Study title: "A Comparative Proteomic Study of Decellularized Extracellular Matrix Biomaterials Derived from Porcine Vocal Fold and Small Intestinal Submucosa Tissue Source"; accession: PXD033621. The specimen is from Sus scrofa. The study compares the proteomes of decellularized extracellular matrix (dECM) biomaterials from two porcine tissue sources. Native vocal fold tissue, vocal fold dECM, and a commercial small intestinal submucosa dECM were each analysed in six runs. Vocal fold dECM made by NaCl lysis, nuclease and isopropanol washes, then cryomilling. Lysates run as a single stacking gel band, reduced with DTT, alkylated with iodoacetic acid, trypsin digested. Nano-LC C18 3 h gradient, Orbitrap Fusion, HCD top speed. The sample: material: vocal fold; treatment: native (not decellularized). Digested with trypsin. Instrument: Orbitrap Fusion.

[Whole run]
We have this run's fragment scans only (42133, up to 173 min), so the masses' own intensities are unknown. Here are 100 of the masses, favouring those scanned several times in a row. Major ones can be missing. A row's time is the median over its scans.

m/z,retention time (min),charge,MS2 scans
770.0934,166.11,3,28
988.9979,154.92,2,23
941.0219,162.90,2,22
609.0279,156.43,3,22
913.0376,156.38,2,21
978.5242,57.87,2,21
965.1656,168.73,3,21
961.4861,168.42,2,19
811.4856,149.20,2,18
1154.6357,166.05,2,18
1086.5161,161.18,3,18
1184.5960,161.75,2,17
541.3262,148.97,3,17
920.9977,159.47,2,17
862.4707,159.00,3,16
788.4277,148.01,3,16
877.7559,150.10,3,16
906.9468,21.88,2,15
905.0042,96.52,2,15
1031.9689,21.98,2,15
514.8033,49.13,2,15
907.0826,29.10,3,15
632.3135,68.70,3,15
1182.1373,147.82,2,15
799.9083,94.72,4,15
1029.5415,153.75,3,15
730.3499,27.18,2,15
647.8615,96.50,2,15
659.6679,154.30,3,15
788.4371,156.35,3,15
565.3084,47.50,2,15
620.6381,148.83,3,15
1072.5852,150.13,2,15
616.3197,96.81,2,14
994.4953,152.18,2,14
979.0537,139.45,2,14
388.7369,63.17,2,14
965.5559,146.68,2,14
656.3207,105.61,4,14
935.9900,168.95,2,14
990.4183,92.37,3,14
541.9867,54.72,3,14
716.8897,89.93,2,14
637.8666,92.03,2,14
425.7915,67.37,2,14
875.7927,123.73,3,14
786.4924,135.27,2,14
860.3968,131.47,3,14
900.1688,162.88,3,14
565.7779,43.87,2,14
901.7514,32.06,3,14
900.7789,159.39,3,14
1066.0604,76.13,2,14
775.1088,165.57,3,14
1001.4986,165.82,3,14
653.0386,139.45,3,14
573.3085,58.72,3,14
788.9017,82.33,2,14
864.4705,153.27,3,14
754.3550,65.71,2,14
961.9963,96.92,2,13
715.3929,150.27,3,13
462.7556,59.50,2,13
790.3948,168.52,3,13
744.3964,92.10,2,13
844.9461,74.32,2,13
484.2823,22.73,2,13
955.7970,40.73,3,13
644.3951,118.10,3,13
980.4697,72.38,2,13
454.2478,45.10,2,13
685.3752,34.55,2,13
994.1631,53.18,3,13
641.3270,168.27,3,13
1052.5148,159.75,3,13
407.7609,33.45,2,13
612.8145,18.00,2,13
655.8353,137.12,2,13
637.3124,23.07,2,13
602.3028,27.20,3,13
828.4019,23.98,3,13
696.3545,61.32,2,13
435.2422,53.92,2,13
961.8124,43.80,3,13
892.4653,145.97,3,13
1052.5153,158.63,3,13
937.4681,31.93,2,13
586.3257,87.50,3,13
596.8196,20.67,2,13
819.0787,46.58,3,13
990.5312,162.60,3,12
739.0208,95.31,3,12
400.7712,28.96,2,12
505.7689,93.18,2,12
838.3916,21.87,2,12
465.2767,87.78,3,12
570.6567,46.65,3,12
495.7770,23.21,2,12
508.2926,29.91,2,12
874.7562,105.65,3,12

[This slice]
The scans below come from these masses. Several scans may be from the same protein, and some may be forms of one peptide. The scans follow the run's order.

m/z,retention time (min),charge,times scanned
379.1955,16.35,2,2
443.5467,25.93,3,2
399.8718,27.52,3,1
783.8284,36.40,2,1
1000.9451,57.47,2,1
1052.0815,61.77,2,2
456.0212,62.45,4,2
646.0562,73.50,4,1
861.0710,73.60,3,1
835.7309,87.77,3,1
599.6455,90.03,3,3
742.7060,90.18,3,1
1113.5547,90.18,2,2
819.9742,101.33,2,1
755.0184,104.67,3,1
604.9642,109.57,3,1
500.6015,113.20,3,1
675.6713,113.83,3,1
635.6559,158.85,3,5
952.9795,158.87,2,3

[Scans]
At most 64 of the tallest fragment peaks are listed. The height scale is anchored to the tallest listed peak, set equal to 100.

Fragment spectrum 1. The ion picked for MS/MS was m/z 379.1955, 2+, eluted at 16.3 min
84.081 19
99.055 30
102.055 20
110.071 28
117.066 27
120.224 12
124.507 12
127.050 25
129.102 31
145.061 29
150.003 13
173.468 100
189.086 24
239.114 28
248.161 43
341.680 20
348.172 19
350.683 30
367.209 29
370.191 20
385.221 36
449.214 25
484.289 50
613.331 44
What each peak is: y2 +TK (248.16); y3 +H (385.22); y4 +V (484.29); y5 +E (613.33); y6²⁺ +S (350.68); b2 +GS (145.06); y1-H2O (129.10); y3-H2O (367.21); y6-H2O²⁺ (341.68); b2-H2O (127.05); a2 (117.07); prec-H2O²⁺ (370.19); internal HT (239.11); Imm-K-NH3 (84.08); Imm-E (102.06); Imm-H (110.07)
Sequence: GSEVHTK
Certainty: 99%
Source protein: Desmin (DES, P02540)

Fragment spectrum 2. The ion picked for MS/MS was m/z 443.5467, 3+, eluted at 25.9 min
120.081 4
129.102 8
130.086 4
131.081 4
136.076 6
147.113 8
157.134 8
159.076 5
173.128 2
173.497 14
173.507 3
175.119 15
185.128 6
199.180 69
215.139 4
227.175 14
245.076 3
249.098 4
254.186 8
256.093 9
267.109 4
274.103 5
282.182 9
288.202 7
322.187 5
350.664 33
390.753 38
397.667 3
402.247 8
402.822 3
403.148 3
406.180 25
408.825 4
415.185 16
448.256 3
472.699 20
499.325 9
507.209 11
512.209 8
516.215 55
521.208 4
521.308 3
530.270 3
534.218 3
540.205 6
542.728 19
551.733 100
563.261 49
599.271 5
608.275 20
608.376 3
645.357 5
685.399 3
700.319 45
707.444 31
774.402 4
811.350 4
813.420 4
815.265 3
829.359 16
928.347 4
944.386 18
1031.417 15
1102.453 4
What each peak is: y1 +R (175.12); y2 +L (288.20); y3 +N (402.25); y4 +C[+58.0055] (563.26); y5 +H (700.32); y5²⁺ (350.66); y6 +E (829.36); y6²⁺ (415.19); y7 +D (944.39); y7²⁺ (472.70); y8 +S (1031.42); y8²⁺ (516.22); y9 +A (1102.45); y9²⁺ (551.73); y10²⁺ +L (608.28); b2 +LL (227.18); y6-H2O (811.35); y6-H2O²⁺ (406.18); y8-H2O²⁺ (507.21); y9-H2O²⁺ (542.73); y10-H2O²⁺ (599.27); b9-H2O²⁺ (512.21); a2 (199.18); internal AS-CO (131.08); internal LA-CO (157.13); internal AS (159.08); internal LA (185.13); internal DE (245.08); internal EH-H2O (249.10); internal ASD-H2O (256.09); internal EH (267.11); internal ASD (274.10); internal ASDE (403.15)
Sequence: LLASDEHC[+58.0055]NLR
Certainty: 99%
Source protein: Myomesin-1 (MYOM1, A0A480KXA1)

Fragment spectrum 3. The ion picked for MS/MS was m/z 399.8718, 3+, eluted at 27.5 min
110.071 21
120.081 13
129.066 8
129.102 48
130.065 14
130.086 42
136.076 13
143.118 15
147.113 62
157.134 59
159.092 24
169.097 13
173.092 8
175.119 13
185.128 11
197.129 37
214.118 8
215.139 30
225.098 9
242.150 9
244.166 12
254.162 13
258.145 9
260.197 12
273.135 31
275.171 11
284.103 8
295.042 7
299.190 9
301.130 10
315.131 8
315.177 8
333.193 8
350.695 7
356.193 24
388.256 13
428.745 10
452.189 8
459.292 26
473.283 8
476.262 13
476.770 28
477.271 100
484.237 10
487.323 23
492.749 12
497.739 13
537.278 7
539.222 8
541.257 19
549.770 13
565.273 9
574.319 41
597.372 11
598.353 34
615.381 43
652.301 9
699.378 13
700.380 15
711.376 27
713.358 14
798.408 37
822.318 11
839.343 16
What each peak is: y1 +K (147.11); y2 +I (260.20); y5 +GAA (459.29); y6 +N[+0.9840] (574.32); y7 +H (711.38); y7²⁺ (356.19); y8 +S (798.41); y9²⁺ +W (492.75); y10²⁺ +N (549.77); b2 +VN (214.12); y1-H2O (129.10); y1-NH3 (130.09); y9-NH3²⁺ (484.24); y10-NH3²⁺ (541.26); internal N[+0.9840]GAA (315.13); Imm-H (110.07); Imm-W (159.09)
Sequence: VNWSHN[+0.9840]GAAIK
Certainty: 98%
Source protein: Myomesin-1 (MYOM1, A0A480KXA1)

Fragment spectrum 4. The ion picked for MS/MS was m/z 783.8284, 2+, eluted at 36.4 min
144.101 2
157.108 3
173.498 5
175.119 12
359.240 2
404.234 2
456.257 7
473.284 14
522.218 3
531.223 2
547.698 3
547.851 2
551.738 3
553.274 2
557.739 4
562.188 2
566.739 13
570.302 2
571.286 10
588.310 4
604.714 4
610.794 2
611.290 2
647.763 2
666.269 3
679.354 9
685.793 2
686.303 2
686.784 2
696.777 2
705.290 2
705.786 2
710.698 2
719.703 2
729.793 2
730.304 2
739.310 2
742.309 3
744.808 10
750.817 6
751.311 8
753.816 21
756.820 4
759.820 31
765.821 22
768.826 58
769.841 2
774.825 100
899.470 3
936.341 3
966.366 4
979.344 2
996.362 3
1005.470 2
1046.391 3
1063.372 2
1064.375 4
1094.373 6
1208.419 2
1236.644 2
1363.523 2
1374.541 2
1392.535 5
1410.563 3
What each peak is: none made
Sequence: none found

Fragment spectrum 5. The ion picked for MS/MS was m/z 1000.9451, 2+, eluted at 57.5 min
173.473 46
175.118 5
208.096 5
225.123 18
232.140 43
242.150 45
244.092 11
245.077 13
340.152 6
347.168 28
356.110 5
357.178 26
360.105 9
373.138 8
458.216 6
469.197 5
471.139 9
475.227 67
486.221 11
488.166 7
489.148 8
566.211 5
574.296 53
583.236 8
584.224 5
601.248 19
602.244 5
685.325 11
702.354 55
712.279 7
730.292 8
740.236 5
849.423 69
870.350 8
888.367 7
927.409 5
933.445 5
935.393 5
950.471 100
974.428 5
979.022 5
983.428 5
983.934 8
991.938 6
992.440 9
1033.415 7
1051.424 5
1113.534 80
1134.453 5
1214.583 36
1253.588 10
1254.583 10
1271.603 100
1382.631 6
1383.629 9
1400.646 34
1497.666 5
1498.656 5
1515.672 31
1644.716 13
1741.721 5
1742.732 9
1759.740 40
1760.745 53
What each peak is: y1 +R (175.12); y2 +G (232.14); y3 +D (347.17); y4 +Q (475.23); y5 +V (574.30); y6 +Q (702.35); y7 +F (849.42); y8 +T (950.47); y9 +Y (1113.53); y10 +T (1214.58); y11 +G (1271.60); y12 +E (1400.65); y13 +D (1515.67); y14 +E (1644.72); y15 +D (1759.74); b2 +LQ (242.15); b3 +D (357.18); b4 +E (486.22); b5 +D (601.25); b6 +E (730.29); b8 +GT (888.37); b9 +Y (1051.42); y6-NH3 (685.33); y8-NH3 (933.45); y11-H2O (1253.59); y11-NH3 (1254.58); y12-H2O (1382.63); y12-NH3 (1383.63); y13-H2O (1497.67); y13-NH3 (1498.66); y15-H2O (1741.72); y15-NH3 (1742.73); y16-H2O²⁺ (935.39); b2-NH3 (225.12); b3-NH3 (340.15); b4-NH3 (469.20); b5-H2O (583.24); b5-NH3 (584.22); b6-H2O (712.28); b8-H2O (870.35); b9-H2O (1033.42); b10-H2O (1134.45); prec-H2O²⁺ (991.94); prec-NH3²⁺ (992.44); internal QD (244.09); internal DE (245.08); internal DED (360.11); internal QDE (373.14); internal QDED (488.17); internal DEDE (489.15); y15 iso1 (1760.75)
Sequence: LQDEDEGTYTFQVQDGR
Certainty: 99%
Source protein: Myomesin-1 (MYOM1, A0A480KXA1)

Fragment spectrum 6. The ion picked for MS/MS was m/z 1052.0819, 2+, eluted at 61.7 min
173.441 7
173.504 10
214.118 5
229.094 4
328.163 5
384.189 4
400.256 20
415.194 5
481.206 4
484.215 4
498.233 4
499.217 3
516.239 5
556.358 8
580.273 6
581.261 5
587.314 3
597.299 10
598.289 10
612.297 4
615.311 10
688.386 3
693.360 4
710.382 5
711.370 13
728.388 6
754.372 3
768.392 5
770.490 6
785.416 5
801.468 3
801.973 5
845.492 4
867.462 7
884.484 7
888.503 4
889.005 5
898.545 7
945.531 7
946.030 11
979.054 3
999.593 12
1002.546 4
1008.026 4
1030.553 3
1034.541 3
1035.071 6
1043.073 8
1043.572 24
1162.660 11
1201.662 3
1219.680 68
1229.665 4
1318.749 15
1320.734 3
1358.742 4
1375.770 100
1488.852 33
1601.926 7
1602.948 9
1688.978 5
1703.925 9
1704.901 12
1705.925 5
What each peak is: y4 (400.26); y5 +R (556.36); y7 +TL (770.49); y8 +Q (898.55); y9 +T (999.59); y10 +Y (1162.66); y11 +G (1219.68); y12 +V (1318.75); y13 +G (1375.77); y13²⁺ (688.39); y14 +I (1488.85); y15 +L (1601.93); y15²⁺ (801.47); y16 +S (1688.98); y17²⁺ +S (888.50); y18²⁺ +N (945.53); y19²⁺ +N (1002.55); b2 +VN (214.12); b3 +N (328.16); b4 +S (415.19); b6 +SL (615.31); b7 +I (728.39); b8 +G (785.42); b9 +V (884.48); b16 (1703.93); y11-H2O (1201.66); y13-NH3 (1358.74); b5-H2O (484.22); b6-H2O (597.30); b6-NH3 (598.29); b7-H2O (710.38); b7-NH3 (711.37); b8-NH3 (768.39); b9-NH3 (867.46); a6 (587.31); prec-H2O²⁺ (1043.07); prec-NH3²⁺ (1043.57); internal NN (229.09); y15²⁺ iso1 (801.97); y17²⁺ iso1 (889.01); y18²⁺ iso1 (946.03)
Sequence: VNNSSLIGVGYTQTLRPGVK
Certainty: 99%
Source protein: Non-selective voltage-gated ion channel VDAC2 (VDAC2, Q9MZ15)

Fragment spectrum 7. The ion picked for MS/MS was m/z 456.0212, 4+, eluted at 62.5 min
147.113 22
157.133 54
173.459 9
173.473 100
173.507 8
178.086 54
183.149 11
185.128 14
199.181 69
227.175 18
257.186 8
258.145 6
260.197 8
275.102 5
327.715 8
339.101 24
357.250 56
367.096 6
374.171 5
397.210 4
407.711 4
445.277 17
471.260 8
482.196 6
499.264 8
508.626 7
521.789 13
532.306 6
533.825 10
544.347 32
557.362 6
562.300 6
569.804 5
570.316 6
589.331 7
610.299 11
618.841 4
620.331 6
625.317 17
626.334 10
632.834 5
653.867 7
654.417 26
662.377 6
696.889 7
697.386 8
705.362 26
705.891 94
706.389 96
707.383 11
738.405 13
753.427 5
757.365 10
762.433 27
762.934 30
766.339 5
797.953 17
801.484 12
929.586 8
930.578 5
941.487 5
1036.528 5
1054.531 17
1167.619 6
What each peak is: y1 +K (147.11); y2 +I (260.20); y3 +P (357.25); y5 +TV (557.36); y6 +P (654.42); y6²⁺ (327.72); y7 +F (801.48); y8 +K (929.59); y9²⁺ +H (533.83); y11²⁺ +QE (662.38); y12²⁺ +S (705.89); y13²⁺ +L (762.43); y13³⁺ (508.63); y14²⁺ +A (797.95); y14³⁺ (532.31); b2 +LL (227.18); y11-NH3²⁺ (653.87); y12-H2O²⁺ (696.89); y12-NH3²⁺ (697.39); y13-H2O²⁺ (753.43); b7-NH3 (738.41); a2 (199.18); internal SQEH (482.20); y12²⁺ iso1 (706.39); y13²⁺ iso1 (762.93)
Sequence: LLALSQEHKFPTVPIK
Certainty: 99%
Source protein: Myomesin-1 (MYOM1, A0A480KXA1)

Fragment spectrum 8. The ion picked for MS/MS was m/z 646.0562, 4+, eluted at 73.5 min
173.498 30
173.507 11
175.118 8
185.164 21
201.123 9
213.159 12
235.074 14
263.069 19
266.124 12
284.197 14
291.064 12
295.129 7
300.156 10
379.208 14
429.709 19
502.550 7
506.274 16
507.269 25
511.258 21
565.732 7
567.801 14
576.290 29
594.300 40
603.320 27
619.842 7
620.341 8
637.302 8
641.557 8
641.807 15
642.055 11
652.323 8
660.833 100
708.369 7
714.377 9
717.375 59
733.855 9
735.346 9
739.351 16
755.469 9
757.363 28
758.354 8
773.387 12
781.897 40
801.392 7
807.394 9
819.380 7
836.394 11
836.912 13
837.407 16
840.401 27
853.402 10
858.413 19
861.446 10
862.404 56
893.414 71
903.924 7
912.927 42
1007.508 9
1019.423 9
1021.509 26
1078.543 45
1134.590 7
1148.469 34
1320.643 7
What each peak is: y1 +R (175.12); y4 +SLM (506.27); y6 +ND (735.35); y7 +T (836.39); y8 +G (893.41); y9 +K (1021.51); y9²⁺ (511.26); y10 +L (1134.59); y10²⁺ (567.80); y11²⁺ +A (603.32); y12²⁺ +D (660.83); y13²⁺ +I (717.38); y14²⁺ +E (781.90); y15²⁺ +C[+58.0055] (862.40); y16²⁺ +T (912.93); b2 +HQ (266.12); b3 +I (379.21); b4 +Q (507.27); b5 +S (594.30); b6 +Y (757.36); b7 +T (858.41); b7²⁺ (429.71); b8 +C[+58.0055] (1019.42); b9 +E (1148.47); y12-NH3²⁺ (652.32); y13-H2O²⁺ (708.37); y14-NH3²⁺ (773.39); y15-H2O²⁺ (853.40); y16-H2O²⁺ (903.92); b5-H2O (576.29); b6-H2O (739.35); b7-H2O (840.40); b9-H2O²⁺ (565.73); prec-H2O⁴⁺ (641.56); internal SL (201.12); internal TC[+58.0055]-CO (235.07); internal TC[+58.0055] (263.07); internal C[+58.0055]E (291.06); internal IDA (300.16); prec-H2O⁴⁺ iso1 (641.81); prec-H2O⁴⁺ iso2 (642.06)
Sequence: HQIQSYTC[+58.0055]EIDALKGTNDSLMR
Certainty: 99%
Source protein: Desmin (DES, P02540)

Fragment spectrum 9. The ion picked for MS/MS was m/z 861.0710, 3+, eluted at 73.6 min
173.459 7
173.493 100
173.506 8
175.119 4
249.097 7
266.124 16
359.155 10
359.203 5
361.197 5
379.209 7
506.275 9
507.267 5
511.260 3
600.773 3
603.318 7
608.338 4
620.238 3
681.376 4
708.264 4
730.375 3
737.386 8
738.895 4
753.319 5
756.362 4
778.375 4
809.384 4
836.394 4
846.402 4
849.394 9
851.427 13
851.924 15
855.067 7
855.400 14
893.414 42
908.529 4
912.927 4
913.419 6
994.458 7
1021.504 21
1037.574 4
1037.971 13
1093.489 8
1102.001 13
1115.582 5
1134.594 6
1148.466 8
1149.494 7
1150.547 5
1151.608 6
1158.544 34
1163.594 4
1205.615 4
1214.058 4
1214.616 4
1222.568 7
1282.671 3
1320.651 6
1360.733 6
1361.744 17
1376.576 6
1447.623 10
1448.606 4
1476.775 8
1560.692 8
The same neutral mass as scan 8, at another charge and at about the same time. Shared peaks include that scan's y4, y7, y8, y9, y9²⁺, y10, y11²⁺ and y16²⁺.
What each peak is: y1 +R (175.12); y4 +SLM (506.28); y7 +TND (836.39); y8 +G (893.41); y9 +K (1021.50); y9²⁺ (511.26); y10 +L (1134.59); y11²⁺ +A (603.32); y12 +D (1320.65); y16²⁺ (912.93); y17²⁺ +Y (994.46); y18²⁺ +S (1037.97); y19²⁺ +Q (1102.00); y20²⁺ +I (1158.54); y21²⁺ +Q (1222.57); b2 +HQ (266.12); b3 +I (379.21); b4 +Q (507.27); b9 (1148.47); b11 +ID (1376.58); b12 +A (1447.62); b13 +L (1560.69); y19-NH3²⁺ (1093.49); y21-NH3²⁺ (1214.06); b2-NH3 (249.10); b3-H2O (361.20); prec-H2O³⁺ (855.07); prec-NH3³⁺ (855.40)
Sequence: HQIQSYTC[+58.0055]EIDALKGTNDSLMR
Certainty: 99%
Source protein: Desmin (DES, P02540)

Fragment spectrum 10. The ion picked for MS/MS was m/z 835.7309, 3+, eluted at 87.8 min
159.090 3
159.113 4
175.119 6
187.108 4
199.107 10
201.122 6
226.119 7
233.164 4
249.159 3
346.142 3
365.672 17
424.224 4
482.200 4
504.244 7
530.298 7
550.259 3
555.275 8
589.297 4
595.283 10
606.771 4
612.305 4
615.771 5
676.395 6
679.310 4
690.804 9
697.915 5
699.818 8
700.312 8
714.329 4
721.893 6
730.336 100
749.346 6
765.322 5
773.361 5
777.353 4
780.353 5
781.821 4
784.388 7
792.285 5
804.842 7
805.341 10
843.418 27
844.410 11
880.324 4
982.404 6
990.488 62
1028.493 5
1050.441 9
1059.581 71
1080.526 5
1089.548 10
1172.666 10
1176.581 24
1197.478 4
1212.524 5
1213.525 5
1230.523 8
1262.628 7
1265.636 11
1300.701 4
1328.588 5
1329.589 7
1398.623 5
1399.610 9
What each peak is: y1 +R (175.12); y4 +EEA (504.24); y6 +PE (730.34); y6²⁺ (365.67); y7 +I (843.42); y8 +F (990.49); y9 +V (1089.55); y10 +S (1176.58); b5 (550.26); b6 +E (679.31); b7 +T (780.35); b9 +SD (982.40); b11 +FT (1230.52); b11²⁺ (615.77); b12 +V (1329.59); b2-NH3 (226.12); b11-H2O (1212.52); b11-NH3 (1213.53); b11-H2O²⁺ (606.77); b13-H2O (1398.62); b13-NH3 (1399.61); b13-H2O²⁺ (699.82); b13-NH3²⁺ (700.31); b14-H2O²⁺ (749.35); internal VS-CO (159.11); internal VS (187.11); internal TV (201.12)
Sequence: NKYGSETSDFTVSVFIPEEEAR
Certainty: 99%
Source protein: Myomesin-1 (MYOM1, A0A480KXA1)

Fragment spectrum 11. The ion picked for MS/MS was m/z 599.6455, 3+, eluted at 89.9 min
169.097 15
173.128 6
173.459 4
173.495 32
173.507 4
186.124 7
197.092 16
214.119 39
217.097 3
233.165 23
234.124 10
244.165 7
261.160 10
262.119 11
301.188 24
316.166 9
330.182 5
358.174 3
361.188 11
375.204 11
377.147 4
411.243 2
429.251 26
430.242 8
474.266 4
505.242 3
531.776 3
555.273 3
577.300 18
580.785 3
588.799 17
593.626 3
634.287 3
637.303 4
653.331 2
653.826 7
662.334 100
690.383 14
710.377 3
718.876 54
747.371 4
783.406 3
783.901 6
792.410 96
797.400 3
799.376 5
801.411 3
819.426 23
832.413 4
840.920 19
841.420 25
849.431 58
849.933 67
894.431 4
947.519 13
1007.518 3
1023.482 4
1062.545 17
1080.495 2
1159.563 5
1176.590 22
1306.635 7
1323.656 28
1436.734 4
What each peak is: y2 +PK (244.17); y3 +G (301.19); y5 +FE (577.30); y6 +I (690.38); y7 +E (819.43); y8 +K (947.52); y9 +D (1062.55); y9²⁺ (531.78); y10 +N (1176.59); y10²⁺ (588.80); y11 +F (1323.66); y11²⁺ (662.33); y12 +I (1436.73); y12²⁺ (718.88); y13²⁺ +F (792.41); y14²⁺ +N (849.43); b2 +VN (214.12); b3 +F (361.19); b4 +I (474.27); y7-H2O (801.41); y10-NH3 (1159.56); y11-NH3 (1306.64); y11-H2O²⁺ (653.33); y11-NH3²⁺ (653.83); y13-H2O²⁺ (783.41); y13-NH3²⁺ (783.90); y14-NH3²⁺ (840.92); b2-NH3 (197.09); a2 (186.12); internal FI-CO (233.17); internal NF-CO (234.12); internal FI (261.16); internal NF (262.12); internal NDK (358.17); internal NFI (375.20); internal FND (377.15); internal FNDK (505.24); y14-NH3²⁺ iso1 (841.42); y14²⁺ iso1 (849.93)
Sequence: VNFIFNDKEIFEGPK
Certainty: 99%
Source protein: Myomesin-1 (MYOM1, A0A480KXA1)

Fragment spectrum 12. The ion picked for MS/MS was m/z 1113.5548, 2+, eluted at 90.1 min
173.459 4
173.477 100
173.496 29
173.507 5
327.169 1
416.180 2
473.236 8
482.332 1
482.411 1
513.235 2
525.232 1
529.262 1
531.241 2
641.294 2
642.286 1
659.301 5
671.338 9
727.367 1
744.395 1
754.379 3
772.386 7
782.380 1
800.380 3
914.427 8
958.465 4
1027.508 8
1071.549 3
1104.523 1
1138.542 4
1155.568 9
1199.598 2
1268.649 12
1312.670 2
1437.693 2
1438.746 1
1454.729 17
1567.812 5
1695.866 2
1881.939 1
What each peak is: y4 (473.24); y6 +PT (671.34); y7 +E (800.38); y8 +N (914.43); y9 +I (1027.51); y10 +Q (1155.57); y11 +L (1268.65); y12 +W (1454.73); y13 +I (1567.81); y14 +Q (1695.87); y16 +GE (1881.94); b6 (531.24); b7 +Q (659.30); b8 +I (772.39); b9 +W (958.47); b10 +L (1071.55); b11 +Q (1199.60); y10-NH3 (1138.54); y12-NH3 (1437.69); b4-H2O (327.17); b6-H2O (513.24); b7-H2O (641.29); b8-H2O (754.38); a8 (744.40); internal TGEQ (416.18); internal PTPND (525.23)
Sequence: SGVTGEQIWLQINEPTPNDK
Certainty: 99%
Source protein: Myomesin-1 (MYOM1, A0A480KXA1)

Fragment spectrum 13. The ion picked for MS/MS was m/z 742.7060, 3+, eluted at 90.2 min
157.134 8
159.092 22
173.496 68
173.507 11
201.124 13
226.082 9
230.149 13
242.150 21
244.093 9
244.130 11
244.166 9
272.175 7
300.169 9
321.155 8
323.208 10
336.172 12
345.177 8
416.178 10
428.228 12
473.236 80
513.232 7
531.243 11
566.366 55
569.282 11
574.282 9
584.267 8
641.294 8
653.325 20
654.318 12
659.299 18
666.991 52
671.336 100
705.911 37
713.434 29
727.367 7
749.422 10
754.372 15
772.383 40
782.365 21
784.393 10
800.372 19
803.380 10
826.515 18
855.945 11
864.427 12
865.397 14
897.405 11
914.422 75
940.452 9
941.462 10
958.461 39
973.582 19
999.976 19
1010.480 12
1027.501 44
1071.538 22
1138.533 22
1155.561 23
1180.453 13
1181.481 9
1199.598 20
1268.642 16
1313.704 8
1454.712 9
Same neutral mass as scan 12, at another charge and at about the same time. The peaks in common include scan 12's y4, y6, y7, y8, y9, y10, y11 and y12.
What each peak is: y4 (473.24); y5 +T (574.28); y6 +P (671.34); y6²⁺ (336.17); y7 +E (800.37); y8 +N (914.42); y9 +I (1027.50); y10 +Q (1155.56); y11 +L (1268.64); y12 +W (1454.71); y16²⁺ (941.46); b3 +SGV (244.13); b4 +T (345.18); b6 +GE (531.24); b7 +Q (659.30); b8 +I (772.38); b9 +W (958.46); b10 +L (1071.54); b11 +Q (1199.60); y6-H2O (653.33); y6-NH3 (654.32); y7-H2O (782.37); y8-NH3 (897.41); y9-NH3 (1010.48); y10-NH3 (1138.53); y10-H2O²⁺ (569.28); b6-H2O (513.23); b7-H2O (641.29); b8-H2O (754.37); b9-H2O (940.45); internal VT (201.12); internal NE-H2O (226.08); internal QI (242.15); internal NE (244.09); internal IW-CO (272.18); internal IW (300.17); internal TGEQ (416.18); internal QIW (428.23); Imm-W (159.09)
Sequence: SGVTGEQIWLQINEPTPNDK
Certainty: 99%
Source protein: Myomesin-1 (MYOM1, A0A480KXA1)

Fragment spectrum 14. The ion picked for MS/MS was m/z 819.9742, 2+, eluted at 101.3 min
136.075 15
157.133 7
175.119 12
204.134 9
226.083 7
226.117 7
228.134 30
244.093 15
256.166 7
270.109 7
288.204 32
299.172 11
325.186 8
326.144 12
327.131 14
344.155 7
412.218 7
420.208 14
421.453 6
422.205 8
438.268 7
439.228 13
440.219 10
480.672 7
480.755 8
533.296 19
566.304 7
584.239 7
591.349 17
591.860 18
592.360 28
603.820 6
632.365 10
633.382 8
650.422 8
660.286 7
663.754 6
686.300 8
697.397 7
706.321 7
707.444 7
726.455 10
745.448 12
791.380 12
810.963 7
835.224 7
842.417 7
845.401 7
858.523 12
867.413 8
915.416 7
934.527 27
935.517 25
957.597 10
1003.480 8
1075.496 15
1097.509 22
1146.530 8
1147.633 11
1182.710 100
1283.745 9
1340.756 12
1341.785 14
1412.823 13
What each peak is: y2 +GK (204.13); y4 +TD (420.21); y5 +L (533.30); y6 +V (632.37); y7 +L (745.45); y8 +L (858.52); y9 +V (957.60); y11 +PQ (1182.71); y11²⁺ (591.86); y12 +T (1283.75); y13 +G (1340.76); b2 +IN (228.13); b3 +A (299.17); y12-H2O²⁺ (633.38); y14-H2O²⁺ (697.40); b5-H2O (439.23); b5-NH3 (440.22); prec-H2O²⁺ (810.96); internal PQV (325.19); internal NAGT (344.16); internal PQVL (438.27); internal PQVLLV (650.42)
Sequence: INAGTPQVLLVLTDGK
Certainty: 99%
Source protein: Collagen type VI alpha 6 chain (COL6A6, A0A8D1BDC1)

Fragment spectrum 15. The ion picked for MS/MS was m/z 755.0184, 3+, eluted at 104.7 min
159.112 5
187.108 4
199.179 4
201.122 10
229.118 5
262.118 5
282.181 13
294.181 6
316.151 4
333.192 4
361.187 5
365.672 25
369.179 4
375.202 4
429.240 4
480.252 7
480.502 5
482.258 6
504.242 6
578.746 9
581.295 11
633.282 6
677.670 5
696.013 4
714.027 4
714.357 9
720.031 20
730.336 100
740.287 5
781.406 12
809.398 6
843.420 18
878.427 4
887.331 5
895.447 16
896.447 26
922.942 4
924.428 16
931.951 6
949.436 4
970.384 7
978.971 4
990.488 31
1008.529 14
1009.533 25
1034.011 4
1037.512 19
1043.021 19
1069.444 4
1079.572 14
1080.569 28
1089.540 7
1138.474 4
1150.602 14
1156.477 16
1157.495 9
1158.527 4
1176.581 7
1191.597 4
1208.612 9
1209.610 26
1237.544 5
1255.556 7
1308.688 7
Against scan 10, the neutral mass is about 242.14 Da lighter. Shared peaks include that scan's y4, y6, y6²⁺, y7, y8 and y10.
What each peak is: y3 +EAR (375.20); y4 +E (504.24); y5 +E (633.28); y6 +P (730.34); y6²⁺ (365.67); y7 +I (843.42); y8 +F (990.49); y10 +SV (1176.58); b8 (887.33); b9-H2O (970.38); b10-H2O (1069.44); b11-H2O (1156.48); b12-H2O (1255.56)
Sequence: YGSETSDFTVSVFIPEEEAR
Certainty: 99%
Source protein: Myomesin-1 (MYOM1, A0A480KXA1)
Probable second peptide in the scan: GGFVLLDGETFEVK (2+, m/z 755.89): b3 (262.12); b4 (361.19); y7 (809.40); y8 (924.43); y9 (1037.51); y10 (1150.60)

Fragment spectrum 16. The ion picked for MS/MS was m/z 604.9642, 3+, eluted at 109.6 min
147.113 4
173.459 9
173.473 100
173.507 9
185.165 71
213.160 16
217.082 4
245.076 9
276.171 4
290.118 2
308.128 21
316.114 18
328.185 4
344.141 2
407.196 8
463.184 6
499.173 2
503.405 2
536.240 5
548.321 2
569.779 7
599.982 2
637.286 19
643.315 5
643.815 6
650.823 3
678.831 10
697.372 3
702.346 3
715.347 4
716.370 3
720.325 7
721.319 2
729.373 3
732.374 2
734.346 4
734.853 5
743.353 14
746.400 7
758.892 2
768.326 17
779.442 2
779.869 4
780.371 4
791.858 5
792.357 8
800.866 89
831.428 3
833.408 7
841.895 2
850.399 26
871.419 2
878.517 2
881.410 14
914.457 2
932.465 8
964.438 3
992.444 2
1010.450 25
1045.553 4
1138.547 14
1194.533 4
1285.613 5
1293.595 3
What each peak is: y1 +K (147.11); y2 +C[+58.0055] (308.13); y3 +V (407.20); y4 +E (536.24); y5 +T (637.29); y6 +M (768.33); y7 +L (881.41); y8 +E (1010.45); y9 +K (1138.55); y9²⁺ (569.78); y10 +F (1285.61); y10²⁺ (643.32); y11²⁺ +A (678.83); y12²⁺ +E (743.35); y13²⁺ +D (800.87); y14²⁺ +V (850.40); b2 +LV (213.16); b3 +D (328.19); b8 (932.47); b9 +L (1045.55); y2-H2O (290.12); y8-H2O (992.44); y12-H2O²⁺ (734.35); y13-H2O²⁺ (791.86); y13-NH3²⁺ (792.36); b8-H2O (914.46); a2 (185.17); internal DE-CO (217.08); internal DE (245.08); internal FK (276.17); internal DEA (316.11); internal DEAF (463.18); y10²⁺ iso1 (643.82); y12-H2O²⁺ iso1 (734.85)
Sequence: LVDEAFKELMTEVC[+58.0055]K
Certainty: 99%
Source protein: Myomesin-1 (MYOM1, A0A480KXA1)

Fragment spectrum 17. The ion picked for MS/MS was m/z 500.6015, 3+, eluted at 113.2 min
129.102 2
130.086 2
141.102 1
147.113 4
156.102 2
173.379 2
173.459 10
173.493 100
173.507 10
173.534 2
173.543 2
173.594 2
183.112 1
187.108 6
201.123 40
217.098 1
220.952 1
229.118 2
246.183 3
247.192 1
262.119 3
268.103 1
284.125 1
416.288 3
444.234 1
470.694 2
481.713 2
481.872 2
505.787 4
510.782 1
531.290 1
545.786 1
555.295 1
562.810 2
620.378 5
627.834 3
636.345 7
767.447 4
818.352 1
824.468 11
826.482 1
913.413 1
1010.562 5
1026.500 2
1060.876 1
What each peak is: y1 +K (147.11); y2 +V (246.18); y4 +GL (416.29); y6 +GF (620.38); y7 +F (767.45); y8 +G (824.47); y9 +K[+58.0055] (1010.56); y9²⁺ (505.79); y10²⁺ +N (562.81); y11²⁺ +F (636.35); b2 +DI (229.12); y1-H2O (129.10); y1-NH3 (130.09); y11-NH3²⁺ (627.83); a2 (201.12); internal GFG (262.12)
Sequence: DIFNK[+58.0055]GFGFGLVK
Certainty: 75%
Source protein: Non-selective voltage-gated ion channel VDAC2 (VDAC2, Q9MZ15), if the peptide is right

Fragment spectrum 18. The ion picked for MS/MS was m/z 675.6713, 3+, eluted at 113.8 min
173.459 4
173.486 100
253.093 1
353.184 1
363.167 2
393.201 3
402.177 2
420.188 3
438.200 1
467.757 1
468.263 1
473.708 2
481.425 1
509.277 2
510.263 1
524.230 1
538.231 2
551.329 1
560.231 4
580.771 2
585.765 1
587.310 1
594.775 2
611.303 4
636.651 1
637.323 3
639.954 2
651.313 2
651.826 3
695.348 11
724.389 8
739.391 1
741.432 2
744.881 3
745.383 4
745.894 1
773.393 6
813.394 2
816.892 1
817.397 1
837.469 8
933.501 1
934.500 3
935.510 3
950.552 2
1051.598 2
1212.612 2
What each peak is: y4 (510.26); y5 +T (611.30); y6 +I (724.39); y7 +L (837.47); y8 +L (950.55); y9 +T (1051.60); y10 +C[+58.0055] (1212.61); b2 +HD (253.09); b7 (813.39); b9²⁺ +C[+58.0055]T (538.23); b10²⁺ +L (594.78); b11²⁺ +L (651.31); b10-H2O²⁺ (585.77)
Sequence: HDFKDGIC[+58.0055]TLLITEFSK
Certainty: 99%
Source protein: Myomesin-1 (MYOM1, A0A480KXA1)

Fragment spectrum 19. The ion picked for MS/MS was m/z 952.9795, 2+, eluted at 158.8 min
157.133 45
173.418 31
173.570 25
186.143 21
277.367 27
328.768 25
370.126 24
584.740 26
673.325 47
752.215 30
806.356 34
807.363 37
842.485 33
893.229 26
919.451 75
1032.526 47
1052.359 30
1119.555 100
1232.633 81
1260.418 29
What each peak is: y7 (806.36); y9 +II (1032.53); y10 +S (1119.56); y11 +I (1232.63); b6 (673.33); a2 (157.13)
Sequence: AIVDC[+58.0055]IISIIEENAESK
Certainty: 90%
Source protein: Coatomer subunit gamma (A0A8D0RMQ5)

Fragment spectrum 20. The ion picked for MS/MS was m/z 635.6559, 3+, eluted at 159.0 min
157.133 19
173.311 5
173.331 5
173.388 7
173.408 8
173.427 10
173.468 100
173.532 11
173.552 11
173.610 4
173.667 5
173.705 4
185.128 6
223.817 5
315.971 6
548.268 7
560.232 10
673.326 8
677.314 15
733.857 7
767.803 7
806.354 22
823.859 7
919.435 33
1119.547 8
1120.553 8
Same neutral mass as scan 19, in a different charge state and at about the same time. Recurring here: scan 19's b6, y7 and y10.
What each peak is: y5 (548.27); y6 +E (677.31); y7 +E (806.35); y8 +I (919.44); y10 +SI (1119.55); b2 +AI (185.13); b5 +VDC[+58.0055] (560.23); b6 +I (673.33); a2 (157.13); y10 iso1 (1120.55)
Sequence: AIVDC[+58.0055]IISIIEENAESK
Certainty: 99%
Source protein: Coatomer subunit gamma (A0A8D0RMQ5)

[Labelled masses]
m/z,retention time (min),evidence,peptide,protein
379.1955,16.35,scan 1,GSEVHTK,DES
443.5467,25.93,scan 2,LLASDEHC[+58.0055]NLR,MYOM1
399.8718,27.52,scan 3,VNWSHN[+0.9840]GAAIK,MYOM1
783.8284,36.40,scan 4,unknown,-
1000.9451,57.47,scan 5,LQDEDEGTYTFQVQDGR,MYOM1
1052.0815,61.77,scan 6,VNNSSLIGVGYTQTLRPGVK,VDAC2
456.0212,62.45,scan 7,LLALSQEHKFPTVPIK,MYOM1
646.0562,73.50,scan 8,HQIQSYTC[+58.0055]EIDALKGTNDSLMR,DES
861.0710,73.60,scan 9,HQIQSYTC[+58.0055]EIDALKGTNDSLMR,DES
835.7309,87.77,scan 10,NKYGSETSDFTVSVFIPEEEAR,MYOM1
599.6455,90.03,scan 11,VNFIFNDKEIFEGPK,MYOM1
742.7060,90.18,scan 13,SGVTGEQIWLQINEPTPNDK,MYOM1
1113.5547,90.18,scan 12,SGVTGEQIWLQINEPTPNDK,MYOM1
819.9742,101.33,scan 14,INAGTPQVLLVLTDGK,COL6A6
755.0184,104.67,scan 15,YGSETSDFTVSVFIPEEEAR,MYOM1
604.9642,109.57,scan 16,LVDEAFKELMTEVC[+58.0055]K,MYOM1
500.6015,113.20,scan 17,DIFNK[+58.0055]GFGFGLVK (uncertain),"VDAC2, if the peptide is right"
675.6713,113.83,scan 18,HDFKDGIC[+58.0055]TLLITEFSK,MYOM1
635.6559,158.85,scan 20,AIVDC[+58.0055]IISIIEENAESK,Coatomer subunit gamma (A0A8D0RMQ5)
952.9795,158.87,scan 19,AIVDC[+58.0055]IISIIEENAESK,Coatomer subunit gamma (A0A8D0RMQ5)

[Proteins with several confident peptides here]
- Scans 1, 8 and 9: 2 peptides of Desmin (DES, P02540). These scans cover residues 327-348 and 438-444 of its 471 residues.
- Scans 2, 3, 5, 7, 10, 11, 12, 13, 15, 16 and 18: 10 peptides of Myomesin-1 (MYOM1, A0A480KXA1). These scans cover residues 1200-1215, 1243-1257, 1276-1292, 1372-1388, 1411-1425, 1458-1468, 1475-1494, 1580-1590 and 1618-1639 of its 1656 residues.